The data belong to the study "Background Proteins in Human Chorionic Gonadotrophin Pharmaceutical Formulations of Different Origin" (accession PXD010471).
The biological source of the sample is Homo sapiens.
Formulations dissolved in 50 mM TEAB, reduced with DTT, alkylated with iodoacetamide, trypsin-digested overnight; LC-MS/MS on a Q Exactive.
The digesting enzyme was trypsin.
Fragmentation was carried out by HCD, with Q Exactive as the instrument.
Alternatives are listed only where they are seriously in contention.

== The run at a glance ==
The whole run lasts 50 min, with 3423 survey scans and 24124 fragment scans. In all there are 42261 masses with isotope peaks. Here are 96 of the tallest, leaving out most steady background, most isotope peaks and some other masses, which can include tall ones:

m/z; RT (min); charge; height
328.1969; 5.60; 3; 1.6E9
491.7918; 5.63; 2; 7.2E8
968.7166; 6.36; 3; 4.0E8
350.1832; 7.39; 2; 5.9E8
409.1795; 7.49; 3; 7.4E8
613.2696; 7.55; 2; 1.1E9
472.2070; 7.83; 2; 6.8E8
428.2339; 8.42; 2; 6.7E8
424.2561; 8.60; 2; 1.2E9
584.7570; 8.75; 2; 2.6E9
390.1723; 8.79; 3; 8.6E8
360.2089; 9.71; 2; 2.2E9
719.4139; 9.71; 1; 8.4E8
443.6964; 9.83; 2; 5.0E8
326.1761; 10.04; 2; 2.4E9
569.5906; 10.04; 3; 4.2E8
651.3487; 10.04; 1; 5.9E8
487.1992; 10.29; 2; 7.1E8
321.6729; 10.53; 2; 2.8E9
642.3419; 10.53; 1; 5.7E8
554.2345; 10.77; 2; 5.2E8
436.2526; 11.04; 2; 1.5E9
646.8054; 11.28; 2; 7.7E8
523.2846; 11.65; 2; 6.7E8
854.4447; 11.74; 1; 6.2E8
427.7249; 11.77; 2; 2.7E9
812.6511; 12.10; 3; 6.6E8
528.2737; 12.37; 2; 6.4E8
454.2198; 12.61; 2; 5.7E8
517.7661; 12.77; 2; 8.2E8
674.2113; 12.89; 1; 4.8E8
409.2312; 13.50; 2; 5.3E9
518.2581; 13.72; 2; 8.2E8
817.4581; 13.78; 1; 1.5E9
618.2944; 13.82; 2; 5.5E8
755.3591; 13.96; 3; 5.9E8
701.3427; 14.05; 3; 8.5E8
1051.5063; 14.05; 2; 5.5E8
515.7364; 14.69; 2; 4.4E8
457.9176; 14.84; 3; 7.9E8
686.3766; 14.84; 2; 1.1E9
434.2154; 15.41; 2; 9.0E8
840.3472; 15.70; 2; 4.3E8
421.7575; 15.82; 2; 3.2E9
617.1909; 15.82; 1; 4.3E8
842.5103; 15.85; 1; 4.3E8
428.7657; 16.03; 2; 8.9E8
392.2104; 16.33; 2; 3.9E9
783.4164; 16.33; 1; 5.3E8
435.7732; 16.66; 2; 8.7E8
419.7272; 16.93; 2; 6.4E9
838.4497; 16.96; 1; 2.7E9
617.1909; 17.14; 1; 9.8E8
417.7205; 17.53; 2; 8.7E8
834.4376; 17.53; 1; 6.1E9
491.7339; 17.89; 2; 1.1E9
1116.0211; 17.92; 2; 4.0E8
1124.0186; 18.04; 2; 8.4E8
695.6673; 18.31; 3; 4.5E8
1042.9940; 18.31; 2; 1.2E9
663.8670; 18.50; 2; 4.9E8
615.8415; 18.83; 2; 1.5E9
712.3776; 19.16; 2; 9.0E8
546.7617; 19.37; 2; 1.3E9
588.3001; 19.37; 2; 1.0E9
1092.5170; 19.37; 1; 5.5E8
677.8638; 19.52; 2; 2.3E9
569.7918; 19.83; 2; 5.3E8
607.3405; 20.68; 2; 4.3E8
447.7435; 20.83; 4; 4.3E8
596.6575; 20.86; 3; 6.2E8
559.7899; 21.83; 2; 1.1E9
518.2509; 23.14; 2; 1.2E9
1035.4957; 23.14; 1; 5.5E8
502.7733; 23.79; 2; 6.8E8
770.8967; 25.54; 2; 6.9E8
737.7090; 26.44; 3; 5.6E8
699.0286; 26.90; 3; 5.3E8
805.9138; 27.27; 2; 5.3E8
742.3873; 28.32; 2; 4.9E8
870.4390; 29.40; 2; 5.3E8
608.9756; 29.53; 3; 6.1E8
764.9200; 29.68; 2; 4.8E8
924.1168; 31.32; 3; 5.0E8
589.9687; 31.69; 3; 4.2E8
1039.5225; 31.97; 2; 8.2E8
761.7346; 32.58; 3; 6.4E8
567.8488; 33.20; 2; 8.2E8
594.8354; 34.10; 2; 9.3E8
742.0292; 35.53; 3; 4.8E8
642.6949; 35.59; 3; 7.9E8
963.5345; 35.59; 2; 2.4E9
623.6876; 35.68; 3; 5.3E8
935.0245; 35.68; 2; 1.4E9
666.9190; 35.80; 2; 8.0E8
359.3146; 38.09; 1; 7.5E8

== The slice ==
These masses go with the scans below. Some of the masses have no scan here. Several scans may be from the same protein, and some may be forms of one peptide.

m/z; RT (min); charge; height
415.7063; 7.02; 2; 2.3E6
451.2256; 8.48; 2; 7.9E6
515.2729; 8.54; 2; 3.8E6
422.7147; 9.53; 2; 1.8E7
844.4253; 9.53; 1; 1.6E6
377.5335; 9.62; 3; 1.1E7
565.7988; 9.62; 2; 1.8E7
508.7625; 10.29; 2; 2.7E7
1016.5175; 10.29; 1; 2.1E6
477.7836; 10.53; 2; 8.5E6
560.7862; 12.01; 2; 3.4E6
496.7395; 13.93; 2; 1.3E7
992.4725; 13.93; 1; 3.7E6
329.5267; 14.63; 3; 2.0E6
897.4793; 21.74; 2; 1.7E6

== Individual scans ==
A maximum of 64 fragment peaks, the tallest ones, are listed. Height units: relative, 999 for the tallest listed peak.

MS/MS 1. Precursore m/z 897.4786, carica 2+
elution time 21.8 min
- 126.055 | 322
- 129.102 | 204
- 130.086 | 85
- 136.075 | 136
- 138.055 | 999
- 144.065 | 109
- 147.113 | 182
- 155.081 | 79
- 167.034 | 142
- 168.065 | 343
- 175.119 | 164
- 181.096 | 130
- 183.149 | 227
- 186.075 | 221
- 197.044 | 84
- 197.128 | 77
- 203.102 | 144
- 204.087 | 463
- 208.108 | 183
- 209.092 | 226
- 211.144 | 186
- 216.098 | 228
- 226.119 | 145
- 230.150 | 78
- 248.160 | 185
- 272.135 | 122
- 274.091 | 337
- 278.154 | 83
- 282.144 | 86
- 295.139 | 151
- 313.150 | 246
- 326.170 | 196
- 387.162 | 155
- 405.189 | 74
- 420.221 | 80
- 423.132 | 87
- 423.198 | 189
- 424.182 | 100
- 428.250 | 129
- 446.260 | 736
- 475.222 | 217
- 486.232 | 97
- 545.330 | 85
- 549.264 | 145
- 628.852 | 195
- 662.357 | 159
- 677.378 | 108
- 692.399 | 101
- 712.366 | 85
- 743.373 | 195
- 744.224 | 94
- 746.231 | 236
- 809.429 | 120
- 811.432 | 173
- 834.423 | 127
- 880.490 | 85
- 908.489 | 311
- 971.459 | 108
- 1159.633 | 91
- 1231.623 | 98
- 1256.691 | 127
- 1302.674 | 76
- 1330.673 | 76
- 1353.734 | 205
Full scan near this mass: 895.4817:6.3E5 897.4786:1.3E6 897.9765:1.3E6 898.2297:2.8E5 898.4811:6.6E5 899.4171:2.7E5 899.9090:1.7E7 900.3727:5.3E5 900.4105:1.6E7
Annotation:
446.260  y4+
313.150  b3+
209.092  b2-NH3+
1353.734  y12+
129.102  y1-H2O+
628.852  y11++
423.198  b4-H2O+
248.160  y2+
208.108  b2-H2O+
147.113  y1+
295.139  b3-H2O+
549.264  internal-PPPQE
226.119  b2+
428.250  y4-H2O+
1256.691  y11+
677.378  y12++
971.459  b9-H2O+
692.399  y6+
424.182  b4-NH3+
1231.623  b11-H2O+
1159.633  y10+
712.366  internal-PPQEIF
545.330  y5+
130.086  y1-NH3+
420.221  internal-QPPP
230.150  y2-H2O+
1330.673  b12-H2O+
Assignment: QPSQPPPQEIFVPTTK
How sure: 0.99
Next best: none
Source protein: Small proline-rich protein 3 (SPRR3, Q9UBC9)

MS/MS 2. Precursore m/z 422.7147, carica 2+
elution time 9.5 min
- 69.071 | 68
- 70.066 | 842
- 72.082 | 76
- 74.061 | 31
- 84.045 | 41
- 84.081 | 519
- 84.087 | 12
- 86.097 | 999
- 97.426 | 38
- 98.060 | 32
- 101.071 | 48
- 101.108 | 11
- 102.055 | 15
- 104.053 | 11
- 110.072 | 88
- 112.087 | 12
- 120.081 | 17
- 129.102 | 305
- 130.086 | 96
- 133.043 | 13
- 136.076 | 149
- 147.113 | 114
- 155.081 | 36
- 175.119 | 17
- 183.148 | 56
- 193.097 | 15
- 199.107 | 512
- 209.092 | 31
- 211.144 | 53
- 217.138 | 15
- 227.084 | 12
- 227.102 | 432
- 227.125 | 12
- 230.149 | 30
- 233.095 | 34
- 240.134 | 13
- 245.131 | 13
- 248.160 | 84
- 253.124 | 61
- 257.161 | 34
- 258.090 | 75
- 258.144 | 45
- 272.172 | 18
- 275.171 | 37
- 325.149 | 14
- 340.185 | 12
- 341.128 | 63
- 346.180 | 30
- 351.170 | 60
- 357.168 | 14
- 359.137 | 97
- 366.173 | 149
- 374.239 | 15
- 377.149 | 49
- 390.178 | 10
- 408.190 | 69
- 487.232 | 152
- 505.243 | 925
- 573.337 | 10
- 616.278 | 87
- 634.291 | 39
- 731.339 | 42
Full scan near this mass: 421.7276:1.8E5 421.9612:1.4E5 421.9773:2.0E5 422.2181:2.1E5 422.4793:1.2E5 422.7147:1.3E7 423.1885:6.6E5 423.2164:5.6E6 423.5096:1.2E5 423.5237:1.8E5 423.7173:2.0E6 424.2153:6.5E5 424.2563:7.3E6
Annotation:
86.097  imm. L/I
505.243  y5+
70.066  imm. P
84.081  imm. K-NH3
199.107  internal-PE-CO
227.102  internal-PE
129.102  y1-H2O+
487.232  y5-H2O+
366.173  y7++
147.113  y1+
359.137  internal-PGCT
130.086  y1-NH3+
616.278  y6-H2O+
248.160  y2+
258.090  internal-PGC
408.190  y4+
253.124  y5++
351.170  y3+
183.148  a2+
211.144  b2+
731.339  y7+
84.045  imm. E-H2O
634.291  y6+
155.081  internal-PG
74.061  imm. T
209.092  internal-PE-H2O
230.149  y2-H2O+
102.055  imm. E
357.168  y7-H2O++
340.185  b3+
101.108  imm. K
390.178  y4-H2O+
Assignment: IPEPGCTK
How sure: 0.99
Next best: none
Source protein: Small proline-rich protein 3 (SPRR3, Q9UBC9)

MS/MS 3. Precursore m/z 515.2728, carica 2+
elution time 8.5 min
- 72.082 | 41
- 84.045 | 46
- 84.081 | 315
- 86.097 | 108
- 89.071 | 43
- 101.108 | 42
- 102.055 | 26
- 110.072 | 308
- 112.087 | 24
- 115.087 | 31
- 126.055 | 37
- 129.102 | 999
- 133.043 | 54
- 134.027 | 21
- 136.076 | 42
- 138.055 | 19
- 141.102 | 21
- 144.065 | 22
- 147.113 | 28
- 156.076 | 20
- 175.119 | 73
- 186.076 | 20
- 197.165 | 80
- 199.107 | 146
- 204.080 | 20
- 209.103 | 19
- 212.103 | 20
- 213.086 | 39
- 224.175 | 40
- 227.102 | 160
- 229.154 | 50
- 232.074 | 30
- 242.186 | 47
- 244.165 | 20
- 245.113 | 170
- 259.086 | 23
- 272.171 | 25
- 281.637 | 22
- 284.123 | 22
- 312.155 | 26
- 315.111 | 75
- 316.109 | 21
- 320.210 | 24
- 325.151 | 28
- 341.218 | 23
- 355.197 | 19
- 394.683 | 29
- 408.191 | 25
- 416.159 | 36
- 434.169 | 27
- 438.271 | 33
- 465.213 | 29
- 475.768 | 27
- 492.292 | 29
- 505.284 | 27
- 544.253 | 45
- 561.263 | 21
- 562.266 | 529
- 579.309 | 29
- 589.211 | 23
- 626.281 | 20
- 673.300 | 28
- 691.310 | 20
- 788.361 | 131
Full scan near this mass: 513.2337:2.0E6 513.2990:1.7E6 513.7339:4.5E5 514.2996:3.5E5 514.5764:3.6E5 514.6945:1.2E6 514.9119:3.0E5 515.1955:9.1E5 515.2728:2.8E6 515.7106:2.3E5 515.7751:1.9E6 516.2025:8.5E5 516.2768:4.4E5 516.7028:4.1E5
Annotation:
129.102  y1-H2O+
562.266  y5+
84.081  imm. K-NH3
788.361  y7+
86.097  imm. L/I
315.111  internal-PGC[Carbamidomethyl]
133.043  imm. C(cam)
242.186  b2+
84.045  imm. E-H2O
544.253  y5-H2O+
101.108  a1+
224.175  b2-H2O+
416.159  internal-PGC[Carbamidomethyl]T
394.683  y7++
465.213  y4+
147.113  y1+
673.300  y6-H2O+
102.055  imm. E
408.191  y3+
284.123  internal-EPG
281.637  y5++
691.310  y6+
Assignment: KIPEPGC[Carbamidomethyl]TK
How sure: 0.99
Next best: none
Source protein: Small proline-rich protein 3 (SPRR3, Q9UBC9)

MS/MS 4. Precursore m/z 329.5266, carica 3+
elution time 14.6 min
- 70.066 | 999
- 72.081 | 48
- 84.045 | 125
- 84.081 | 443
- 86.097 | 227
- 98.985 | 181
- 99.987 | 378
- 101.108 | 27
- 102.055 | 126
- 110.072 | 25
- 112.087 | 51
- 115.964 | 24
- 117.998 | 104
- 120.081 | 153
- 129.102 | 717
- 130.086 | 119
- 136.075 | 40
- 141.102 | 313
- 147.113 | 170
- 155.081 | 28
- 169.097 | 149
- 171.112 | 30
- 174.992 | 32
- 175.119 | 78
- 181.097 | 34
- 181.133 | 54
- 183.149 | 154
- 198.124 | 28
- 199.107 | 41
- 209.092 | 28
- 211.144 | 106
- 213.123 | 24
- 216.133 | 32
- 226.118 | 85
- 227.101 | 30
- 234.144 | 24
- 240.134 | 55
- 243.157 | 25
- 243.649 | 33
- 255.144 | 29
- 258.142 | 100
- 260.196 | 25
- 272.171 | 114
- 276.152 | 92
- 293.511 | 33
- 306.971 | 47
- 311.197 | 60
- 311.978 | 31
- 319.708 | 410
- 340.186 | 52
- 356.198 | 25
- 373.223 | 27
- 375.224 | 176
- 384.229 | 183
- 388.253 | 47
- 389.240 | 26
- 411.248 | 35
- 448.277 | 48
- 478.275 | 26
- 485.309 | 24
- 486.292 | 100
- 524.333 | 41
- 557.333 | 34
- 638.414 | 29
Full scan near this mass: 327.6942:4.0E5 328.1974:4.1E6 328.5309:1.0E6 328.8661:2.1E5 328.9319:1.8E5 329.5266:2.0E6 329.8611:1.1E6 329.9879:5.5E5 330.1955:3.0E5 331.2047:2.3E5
Annotation:
70.066  imm. P
129.102  y1-H2O+
84.081  imm. K-NH3
86.097  imm. L/I
147.113  y1+
120.081  imm. F
102.055  imm. E
84.045  imm. E-H2O
130.086  y1-NH3+
226.118  internal-PGA
388.253  y4+
101.108  a1+
373.223  b3+
260.196  y2+
243.157  y5++
356.198  b3-NH3+
485.309  y5+
Assignment: KFPEPGAIK
How sure: 0.60
Next best: none
Source protein: Small proline-rich protein 3 (SPRR3, Q9UBC9), if the peptide is right

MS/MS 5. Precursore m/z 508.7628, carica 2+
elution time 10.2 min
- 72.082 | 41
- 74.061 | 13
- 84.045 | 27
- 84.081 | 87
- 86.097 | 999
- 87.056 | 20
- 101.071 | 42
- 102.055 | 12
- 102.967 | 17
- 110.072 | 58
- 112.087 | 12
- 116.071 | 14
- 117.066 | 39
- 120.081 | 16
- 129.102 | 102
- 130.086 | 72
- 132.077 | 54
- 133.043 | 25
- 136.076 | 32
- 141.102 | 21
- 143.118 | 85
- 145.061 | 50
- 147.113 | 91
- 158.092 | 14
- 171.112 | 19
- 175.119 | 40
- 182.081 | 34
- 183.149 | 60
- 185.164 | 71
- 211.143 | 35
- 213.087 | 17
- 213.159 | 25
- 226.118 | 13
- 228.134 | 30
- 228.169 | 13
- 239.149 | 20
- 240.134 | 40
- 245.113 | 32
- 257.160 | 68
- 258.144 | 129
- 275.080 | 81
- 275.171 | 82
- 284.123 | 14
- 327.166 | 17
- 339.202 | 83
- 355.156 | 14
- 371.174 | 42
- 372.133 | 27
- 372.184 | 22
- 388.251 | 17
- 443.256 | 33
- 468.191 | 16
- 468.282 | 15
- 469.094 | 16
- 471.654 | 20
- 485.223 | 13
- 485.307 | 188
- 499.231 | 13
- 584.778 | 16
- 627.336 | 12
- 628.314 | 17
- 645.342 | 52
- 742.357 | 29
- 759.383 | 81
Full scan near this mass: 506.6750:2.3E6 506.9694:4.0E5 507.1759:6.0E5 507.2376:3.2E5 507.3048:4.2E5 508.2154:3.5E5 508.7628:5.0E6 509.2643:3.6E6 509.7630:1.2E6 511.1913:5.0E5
Annotation:
86.097  imm. L/I
485.307  y4+
258.144  b3+
129.102  y1-H2O+
147.113  y1+
84.081  imm. K-NH3
143.118  internal-GI-CO
339.202  internal-PIQ
275.171  y2+
275.080  internal-NC[Carbamidomethyl]
759.383  y6+
130.086  y1-NH3+
257.160  y2-H2O+
183.149  internal-PI-CO
645.342  y5+
145.061  b2+
101.071  imm. Q
371.174  internal-C[Carbamidomethyl]PI
240.134  b3-H2O+
117.066  a2+
211.143  internal-PI
228.134  internal-IN
742.357  b7+
372.133  internal-NC[Carbamidomethyl]P
84.045  imm. Q-NH3
133.043  imm. C(cam)
372.184  b4+
87.056  imm. N
171.112  internal-GI
628.314  y5-NH3+
388.251  y3+
468.282  y4-NH3+
355.156  b4-NH3+
499.231  internal-C[Carbamidomethyl]PIQ
Assignment: SGINC[Carbamidomethyl]PIQK
How sure: 0.99
Next best: none
Source protein: NPC intracellular cholesterol transporter 2 (NPC2, P61916)

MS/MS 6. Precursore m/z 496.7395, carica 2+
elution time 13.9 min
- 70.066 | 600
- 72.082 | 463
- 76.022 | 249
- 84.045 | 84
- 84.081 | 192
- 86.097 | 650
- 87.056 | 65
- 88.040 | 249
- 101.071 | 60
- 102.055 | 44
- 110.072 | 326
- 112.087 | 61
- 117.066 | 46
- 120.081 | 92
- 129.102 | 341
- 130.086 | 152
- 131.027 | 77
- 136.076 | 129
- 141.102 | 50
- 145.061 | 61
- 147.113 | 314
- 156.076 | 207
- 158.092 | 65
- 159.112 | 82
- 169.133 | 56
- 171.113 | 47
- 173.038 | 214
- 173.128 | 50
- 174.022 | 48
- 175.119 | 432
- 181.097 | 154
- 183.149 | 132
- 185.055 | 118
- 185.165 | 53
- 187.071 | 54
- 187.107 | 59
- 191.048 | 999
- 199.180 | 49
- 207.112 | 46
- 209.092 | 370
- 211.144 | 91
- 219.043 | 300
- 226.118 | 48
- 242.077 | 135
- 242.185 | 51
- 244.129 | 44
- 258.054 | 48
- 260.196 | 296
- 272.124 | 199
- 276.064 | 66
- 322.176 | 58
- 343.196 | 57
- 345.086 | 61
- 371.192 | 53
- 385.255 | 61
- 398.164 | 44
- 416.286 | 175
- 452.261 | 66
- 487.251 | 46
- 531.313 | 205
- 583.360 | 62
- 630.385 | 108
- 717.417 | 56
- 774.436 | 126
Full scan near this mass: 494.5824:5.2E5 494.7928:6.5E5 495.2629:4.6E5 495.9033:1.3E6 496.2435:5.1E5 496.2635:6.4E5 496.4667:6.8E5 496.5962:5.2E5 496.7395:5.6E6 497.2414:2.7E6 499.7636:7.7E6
Annotation:
191.048  a2+
86.097  imm. L/I
72.082  imm. V
129.102  y1-H2O+
147.113  y1+
219.043  b2+
260.196  y2+
88.040  a1+
531.313  y5+
272.124  internal-VDG
84.081  imm. K-NH3
416.286  y4+
130.086  y1-NH3+
774.436  y8+
630.385  y6+
159.112  internal-SV-CO
276.064  b3+
345.086  b4-H2O+
145.061  internal-GS
187.107  internal-SV
717.417  y7+
371.192  internal-VDGV
242.185  y2-H2O+
258.054  b3-H2O+
226.118  internal-GSV-H2O
117.066  internal-GS-CO
244.129  internal-GSV
Assignment: DCGSVDGVIK
How sure: 0.99
Next best: none
Source protein: NPC intracellular cholesterol transporter 2 (NPC2, P61916)

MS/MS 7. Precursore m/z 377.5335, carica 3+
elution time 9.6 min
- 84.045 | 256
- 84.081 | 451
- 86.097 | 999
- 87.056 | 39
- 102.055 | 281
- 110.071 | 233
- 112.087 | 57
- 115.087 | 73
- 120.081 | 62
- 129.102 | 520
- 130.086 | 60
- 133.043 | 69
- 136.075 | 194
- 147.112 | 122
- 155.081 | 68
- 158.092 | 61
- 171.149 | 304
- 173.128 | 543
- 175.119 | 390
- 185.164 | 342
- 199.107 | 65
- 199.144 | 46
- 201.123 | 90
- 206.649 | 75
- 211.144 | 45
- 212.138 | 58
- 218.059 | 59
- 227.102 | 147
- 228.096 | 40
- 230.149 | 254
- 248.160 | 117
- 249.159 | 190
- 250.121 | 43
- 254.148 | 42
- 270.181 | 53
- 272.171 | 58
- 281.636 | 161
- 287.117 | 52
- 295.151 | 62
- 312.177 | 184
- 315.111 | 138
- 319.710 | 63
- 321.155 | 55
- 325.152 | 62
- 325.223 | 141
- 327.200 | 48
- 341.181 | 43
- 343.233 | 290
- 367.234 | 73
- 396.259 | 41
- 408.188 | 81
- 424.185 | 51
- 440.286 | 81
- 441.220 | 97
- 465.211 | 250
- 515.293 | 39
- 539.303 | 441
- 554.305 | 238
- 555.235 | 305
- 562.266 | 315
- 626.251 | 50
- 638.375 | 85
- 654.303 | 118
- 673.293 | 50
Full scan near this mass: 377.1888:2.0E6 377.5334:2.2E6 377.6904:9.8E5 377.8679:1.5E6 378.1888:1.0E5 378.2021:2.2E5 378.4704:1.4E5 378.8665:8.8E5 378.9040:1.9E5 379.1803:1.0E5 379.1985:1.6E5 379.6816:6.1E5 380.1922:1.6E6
Against scan 3, this peptide measures about 101.05 Da heavier. The peaks in common include that scan's y1+, y3+, y4+, y5+ and y5++. Shifted by that mass: that scan's b2+ to 343.233 (b3+ here).
Annotation:
86.097  imm. L/I
129.102  y1-H2O+
84.081  imm. K-NH3
562.266  y5+
343.233  b3+
102.055  imm. E
84.045  imm. E-H2O
230.149  b2+
465.211  y4+
281.636  y5++
325.223  b3-H2O+
315.111  internal-PGC[Carbamidomethyl]
147.112  y1+
248.160  y2+
440.286  b4+
408.188  y3+
133.043  imm. C(cam)
130.086  y1-NH3+
212.138  b2-H2O+
673.293  y6-H2O+
Assignment: TKIPEPGC[Carbamidomethyl]TK
How sure: 0.99
Next best: none
Source protein: Small proline-rich protein 3 (SPRR3, Q9UBC9)

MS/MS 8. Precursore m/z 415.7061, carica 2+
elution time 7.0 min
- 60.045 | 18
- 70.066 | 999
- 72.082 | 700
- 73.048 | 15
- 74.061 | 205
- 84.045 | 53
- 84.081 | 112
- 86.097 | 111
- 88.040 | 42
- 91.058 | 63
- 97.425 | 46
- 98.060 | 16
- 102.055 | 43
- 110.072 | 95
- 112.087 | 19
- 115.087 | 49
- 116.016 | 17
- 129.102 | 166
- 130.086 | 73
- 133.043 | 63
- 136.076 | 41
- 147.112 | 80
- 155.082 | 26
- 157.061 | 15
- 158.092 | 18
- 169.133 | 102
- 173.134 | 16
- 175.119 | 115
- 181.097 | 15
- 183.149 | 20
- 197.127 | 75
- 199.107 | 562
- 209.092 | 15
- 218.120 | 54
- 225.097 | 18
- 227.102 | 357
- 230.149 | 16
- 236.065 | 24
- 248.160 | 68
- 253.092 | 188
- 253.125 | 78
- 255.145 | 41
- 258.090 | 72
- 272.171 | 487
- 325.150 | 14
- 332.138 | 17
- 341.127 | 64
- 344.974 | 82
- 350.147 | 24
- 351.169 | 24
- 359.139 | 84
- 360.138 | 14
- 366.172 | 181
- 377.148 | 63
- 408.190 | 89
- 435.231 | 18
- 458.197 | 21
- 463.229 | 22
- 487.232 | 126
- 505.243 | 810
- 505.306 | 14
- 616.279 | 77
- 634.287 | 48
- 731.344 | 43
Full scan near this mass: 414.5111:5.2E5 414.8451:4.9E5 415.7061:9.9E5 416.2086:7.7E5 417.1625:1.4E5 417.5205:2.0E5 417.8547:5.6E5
Annotation:
70.066  imm. P
505.243  y5+
72.082  imm. V
199.107  internal-PE-CO
227.102  internal-PE
74.061  imm. T
366.172  y7++
129.102  y1-H2O+
487.232  y5-H2O+
84.081  imm. K-NH3
169.133  a2+
408.190  y4+
359.139  internal-PGCT
147.112  y1+
253.125  y5++
616.279  y6-H2O+
197.127  b2+
130.086  y1-NH3+
258.090  internal-PGC
248.160  y2+
84.045  imm. E-H2O
634.287  y6+
731.344  y7+
102.055  imm. E
155.082  internal-PG
351.169  y3+
230.149  y2-H2O+
209.092  internal-PE-H2O
Assignment: VPEPGCTK
How sure: 0.99
Next best: none
Source protein: Small proline-rich protein 3 (SPRR3, Q9UBC9)

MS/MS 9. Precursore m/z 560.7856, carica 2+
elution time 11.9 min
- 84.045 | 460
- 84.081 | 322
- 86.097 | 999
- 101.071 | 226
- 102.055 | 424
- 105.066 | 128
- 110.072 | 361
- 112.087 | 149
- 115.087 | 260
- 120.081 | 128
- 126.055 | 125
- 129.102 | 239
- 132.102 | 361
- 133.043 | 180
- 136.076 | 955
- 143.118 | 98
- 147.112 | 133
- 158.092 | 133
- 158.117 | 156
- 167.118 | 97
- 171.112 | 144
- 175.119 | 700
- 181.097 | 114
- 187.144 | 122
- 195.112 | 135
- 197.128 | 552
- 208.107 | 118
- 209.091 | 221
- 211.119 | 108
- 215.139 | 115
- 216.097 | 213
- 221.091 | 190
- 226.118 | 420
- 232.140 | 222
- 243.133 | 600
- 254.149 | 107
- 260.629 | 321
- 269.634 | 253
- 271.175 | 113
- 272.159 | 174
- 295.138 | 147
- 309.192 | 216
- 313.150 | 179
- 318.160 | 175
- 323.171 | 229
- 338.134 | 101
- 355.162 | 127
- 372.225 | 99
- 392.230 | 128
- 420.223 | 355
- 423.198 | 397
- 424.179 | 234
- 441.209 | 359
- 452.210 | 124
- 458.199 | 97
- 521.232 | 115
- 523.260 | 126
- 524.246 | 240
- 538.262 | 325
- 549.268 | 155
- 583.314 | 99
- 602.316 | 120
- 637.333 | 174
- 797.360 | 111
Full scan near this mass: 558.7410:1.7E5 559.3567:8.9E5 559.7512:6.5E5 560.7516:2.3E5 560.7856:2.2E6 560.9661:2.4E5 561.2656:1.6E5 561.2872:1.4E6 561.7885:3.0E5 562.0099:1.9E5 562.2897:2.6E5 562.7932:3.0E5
Against scan 1, the neutral mass is about 673.39 Da lighter. Shared peaks include scan 1's b2+ and b3+. Moved by the same mass: that scan's y11+ to 583.314 (y5+ here).
Annotation:
86.097  imm. L/I
243.133  y2-H2O+
84.045  imm. E-H2O
102.055  imm. E
226.118  b2+
423.198  b4-H2O+
132.102  y1+
441.209  b4+
420.223  internal-QPPP
538.262  b5+
424.179  b4-NH3+
323.171  internal-QPP
101.071  a1+
209.091  b2-NH3+
313.150  b3+
549.268  internal-PPPQE
295.138  b3-H2O+
355.162  internal-PQE
452.210  internal-PPQE
208.107  b2-H2O+
521.232  b5-NH3+
583.314  y5+
Assignment: QPSQPPPQEI
How sure: 0.99
Next best: none
Source protein: Small proline-rich protein 3 (SPRR3, Q9UBC9)

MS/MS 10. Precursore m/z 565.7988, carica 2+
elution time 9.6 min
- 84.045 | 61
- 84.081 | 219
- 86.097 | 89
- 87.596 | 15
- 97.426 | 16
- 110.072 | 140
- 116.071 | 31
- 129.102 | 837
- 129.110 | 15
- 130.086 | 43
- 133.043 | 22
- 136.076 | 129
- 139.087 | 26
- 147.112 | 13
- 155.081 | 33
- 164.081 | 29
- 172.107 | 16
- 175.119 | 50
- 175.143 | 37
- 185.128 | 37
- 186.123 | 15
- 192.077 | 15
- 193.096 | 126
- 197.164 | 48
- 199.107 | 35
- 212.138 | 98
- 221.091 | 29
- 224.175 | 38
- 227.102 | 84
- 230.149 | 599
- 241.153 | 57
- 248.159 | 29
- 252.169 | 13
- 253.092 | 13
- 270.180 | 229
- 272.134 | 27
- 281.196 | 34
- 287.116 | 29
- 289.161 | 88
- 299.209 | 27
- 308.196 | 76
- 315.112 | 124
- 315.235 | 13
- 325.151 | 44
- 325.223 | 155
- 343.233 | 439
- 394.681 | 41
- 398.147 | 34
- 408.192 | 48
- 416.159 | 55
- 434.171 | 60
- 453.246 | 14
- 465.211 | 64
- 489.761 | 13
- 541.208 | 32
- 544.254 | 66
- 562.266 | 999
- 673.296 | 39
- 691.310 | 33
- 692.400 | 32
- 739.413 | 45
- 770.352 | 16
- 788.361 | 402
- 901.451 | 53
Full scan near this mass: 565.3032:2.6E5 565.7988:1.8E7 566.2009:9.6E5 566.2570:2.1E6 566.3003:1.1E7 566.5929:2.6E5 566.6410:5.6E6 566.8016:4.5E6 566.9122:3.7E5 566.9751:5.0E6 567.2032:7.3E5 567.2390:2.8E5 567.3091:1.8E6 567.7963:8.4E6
The same neutral mass as scan 7, in a different charge state and at about the same time. Shared peaks include that scan's b2+, b3+, y1+, y2+, y3+, y4+ and y5+.
Annotation:
562.266  y5+
129.102  y1-H2O+
230.149  b2+
343.233  b3+
788.361  y7+
84.081  imm. K-NH3
325.223  b3-H2O+
315.112  internal-PGC[Carbamidomethyl]
212.138  b2-H2O+
86.097  imm. L/I
227.102  internal-PE
544.254  y5-H2O+
465.211  y4+
84.045  imm. E-H2O
416.159  internal-PGC[Carbamidomethyl]T
901.451  y8+
408.192  y3+
130.086  y1-NH3+
394.681  y7++
673.296  y6-H2O+
199.107  internal-PE-CO
155.081  internal-PG
691.310  y6+
541.208  internal-PEPGC[Carbamidomethyl]
248.159  y2+
133.043  imm. C(cam)
770.352  y7-H2O+
315.235  a3+
147.112  y1+
Assignment: TKIPEPGC[Carbamidomethyl]TK
How sure: 0.99
Next best: none
Source protein: Small proline-rich protein 3 (SPRR3, Q9UBC9)

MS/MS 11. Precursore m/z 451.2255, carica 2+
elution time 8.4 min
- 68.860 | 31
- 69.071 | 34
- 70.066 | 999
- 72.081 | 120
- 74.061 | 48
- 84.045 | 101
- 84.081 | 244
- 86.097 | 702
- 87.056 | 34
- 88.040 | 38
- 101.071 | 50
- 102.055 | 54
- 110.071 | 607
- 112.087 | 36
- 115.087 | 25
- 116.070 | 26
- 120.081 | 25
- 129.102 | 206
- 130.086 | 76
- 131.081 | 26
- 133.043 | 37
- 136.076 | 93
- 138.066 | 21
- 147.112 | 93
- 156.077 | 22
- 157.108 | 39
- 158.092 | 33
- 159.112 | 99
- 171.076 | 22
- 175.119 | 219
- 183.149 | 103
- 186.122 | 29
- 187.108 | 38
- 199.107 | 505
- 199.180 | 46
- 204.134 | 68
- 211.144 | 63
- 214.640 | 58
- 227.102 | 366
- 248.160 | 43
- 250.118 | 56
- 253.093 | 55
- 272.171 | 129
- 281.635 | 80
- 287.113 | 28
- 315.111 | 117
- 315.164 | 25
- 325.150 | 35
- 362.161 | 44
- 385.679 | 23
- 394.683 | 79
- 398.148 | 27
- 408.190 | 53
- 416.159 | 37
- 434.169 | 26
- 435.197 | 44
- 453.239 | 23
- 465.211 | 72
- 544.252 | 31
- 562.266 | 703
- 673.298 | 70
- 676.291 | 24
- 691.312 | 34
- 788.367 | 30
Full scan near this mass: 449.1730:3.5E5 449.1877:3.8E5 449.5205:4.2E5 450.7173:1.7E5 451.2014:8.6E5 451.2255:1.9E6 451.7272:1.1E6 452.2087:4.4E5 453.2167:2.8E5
Compared with scan 2, the neutral mass is about 57.02 Da heavier. Recurring here: that scan's b2+, y1+ and y2+. Shifted by that mass, divided by the ion's charge: scan 2's y3+ to 408.190, y4+ to 465.211, y5+ to 562.266, y5++ to 281.635, y6+ to 691.312.
Annotation:
70.066  imm. P
562.266  y5+
86.097  imm. L/I
199.107  internal-PE-CO
227.102  internal-PE
84.081  imm. K-NH3
129.102  y1-H2O+
315.111  internal-PGC[Carbamidomethyl]
183.149  a2+
84.045  imm. E-H2O
147.112  y1+
281.635  y5++
394.683  y7++
130.086  y1-NH3+
465.211  y4+
673.298  y6-H2O+
211.144  b2+
102.055  imm. E
408.190  y3+
74.061  imm. T
248.160  y2+
133.043  imm. C(cam)
416.159  internal-PGC[Carbamidomethyl]T
691.312  y6+
544.252  y5-H2O+
385.679  y7-H2O++
Assignment: IPEPGC[Carbamidomethyl]TK
How sure: 0.99
Next best: none
Source protein: Small proline-rich protein 3 (SPRR3, Q9UBC9)

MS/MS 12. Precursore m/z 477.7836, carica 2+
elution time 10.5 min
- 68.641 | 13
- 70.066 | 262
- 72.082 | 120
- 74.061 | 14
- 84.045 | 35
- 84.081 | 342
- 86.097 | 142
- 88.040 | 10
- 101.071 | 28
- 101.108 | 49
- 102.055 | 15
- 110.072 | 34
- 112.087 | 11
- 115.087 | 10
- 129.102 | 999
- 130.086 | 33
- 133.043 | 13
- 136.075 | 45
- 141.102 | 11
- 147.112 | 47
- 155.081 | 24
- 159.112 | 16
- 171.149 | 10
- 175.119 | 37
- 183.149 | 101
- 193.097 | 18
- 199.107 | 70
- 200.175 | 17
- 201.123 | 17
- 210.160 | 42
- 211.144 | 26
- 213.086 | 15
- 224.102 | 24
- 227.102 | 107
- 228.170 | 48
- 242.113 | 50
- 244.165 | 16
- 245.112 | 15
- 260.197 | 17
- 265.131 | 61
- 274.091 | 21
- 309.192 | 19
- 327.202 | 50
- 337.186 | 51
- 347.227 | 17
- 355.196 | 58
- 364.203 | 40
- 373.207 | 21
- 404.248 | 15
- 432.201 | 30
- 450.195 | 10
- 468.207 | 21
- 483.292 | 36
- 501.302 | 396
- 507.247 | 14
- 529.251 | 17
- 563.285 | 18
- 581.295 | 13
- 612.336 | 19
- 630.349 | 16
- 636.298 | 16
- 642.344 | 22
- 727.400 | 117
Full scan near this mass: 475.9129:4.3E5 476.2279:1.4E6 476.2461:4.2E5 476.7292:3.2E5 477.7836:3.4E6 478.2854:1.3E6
Annotation:
129.102  y1-H2O+
501.302  y5+
84.081  imm. K-NH3
70.066  imm. P
86.097  imm. L/I
72.082  imm. V
727.400  y7+
355.196  y7-H2O++
242.113  internal-PGS
101.108  a1+
228.170  b2+
147.112  y1+
210.160  b2-H2O+
364.203  y7++
483.292  y5-H2O+
84.045  imm. E-H2O
130.086  y1-NH3+
211.144  b2-NH3+
224.102  internal-PGS-H2O
468.207  internal-PEPGS
612.336  y6-H2O+
260.197  y2+
200.175  a2+
347.227  y3+
630.349  y6+
102.055  imm. E
404.248  y4+
581.295  internal-PEPGSI
Assignment: KVPEPGSIK
How sure: 0.99
Next best: none
Source protein: Small proline-rich protein 3 (SPRR3, Q9UBC9)

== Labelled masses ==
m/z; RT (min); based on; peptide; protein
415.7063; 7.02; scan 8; VPEPGCTK; SPRR3
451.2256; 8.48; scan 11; IPEPGC[Carbamidomethyl]TK; SPRR3
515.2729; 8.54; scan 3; KIPEPGC[Carbamidomethyl]TK; SPRR3
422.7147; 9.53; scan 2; IPEPGCTK; SPRR3
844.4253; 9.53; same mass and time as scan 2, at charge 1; IPEPGCTK; SPRR3
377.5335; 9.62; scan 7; TKIPEPGC[Carbamidomethyl]TK; SPRR3
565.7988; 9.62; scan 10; TKIPEPGC[Carbamidomethyl]TK; SPRR3
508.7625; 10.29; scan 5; SGINC[Carbamidomethyl]PIQK; NPC2
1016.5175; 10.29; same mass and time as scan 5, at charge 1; SGINC[Carbamidomethyl]PIQK; NPC2
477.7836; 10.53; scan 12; KVPEPGSIK; SPRR3
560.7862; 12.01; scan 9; QPSQPPPQEI; SPRR3
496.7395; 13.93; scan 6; DCGSVDGVIK; NPC2
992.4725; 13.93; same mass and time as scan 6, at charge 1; DCGSVDGVIK; NPC2
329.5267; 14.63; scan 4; KFPEPGAIK (uncertain); SPRR3, if the peptide is right
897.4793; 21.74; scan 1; QPSQPPPQEIFVPTTK; SPRR3

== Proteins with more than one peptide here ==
- Scans 1, 2, 3, 7, 8, 9, 10, 11 and 12: 7 peptides of Small proline-rich protein 3 (SPRR3, Q9UBC9). These scans cover residues 23-38, 51-68 and 108-116 of its 169 residues. Scan 4 may belong here too.
- Scans 5 and 6: 2 peptides of NPC intracellular cholesterol transporter 2 (NPC2, P61916). These scans cover residues 26-35 and 95-103 of its 151 residues.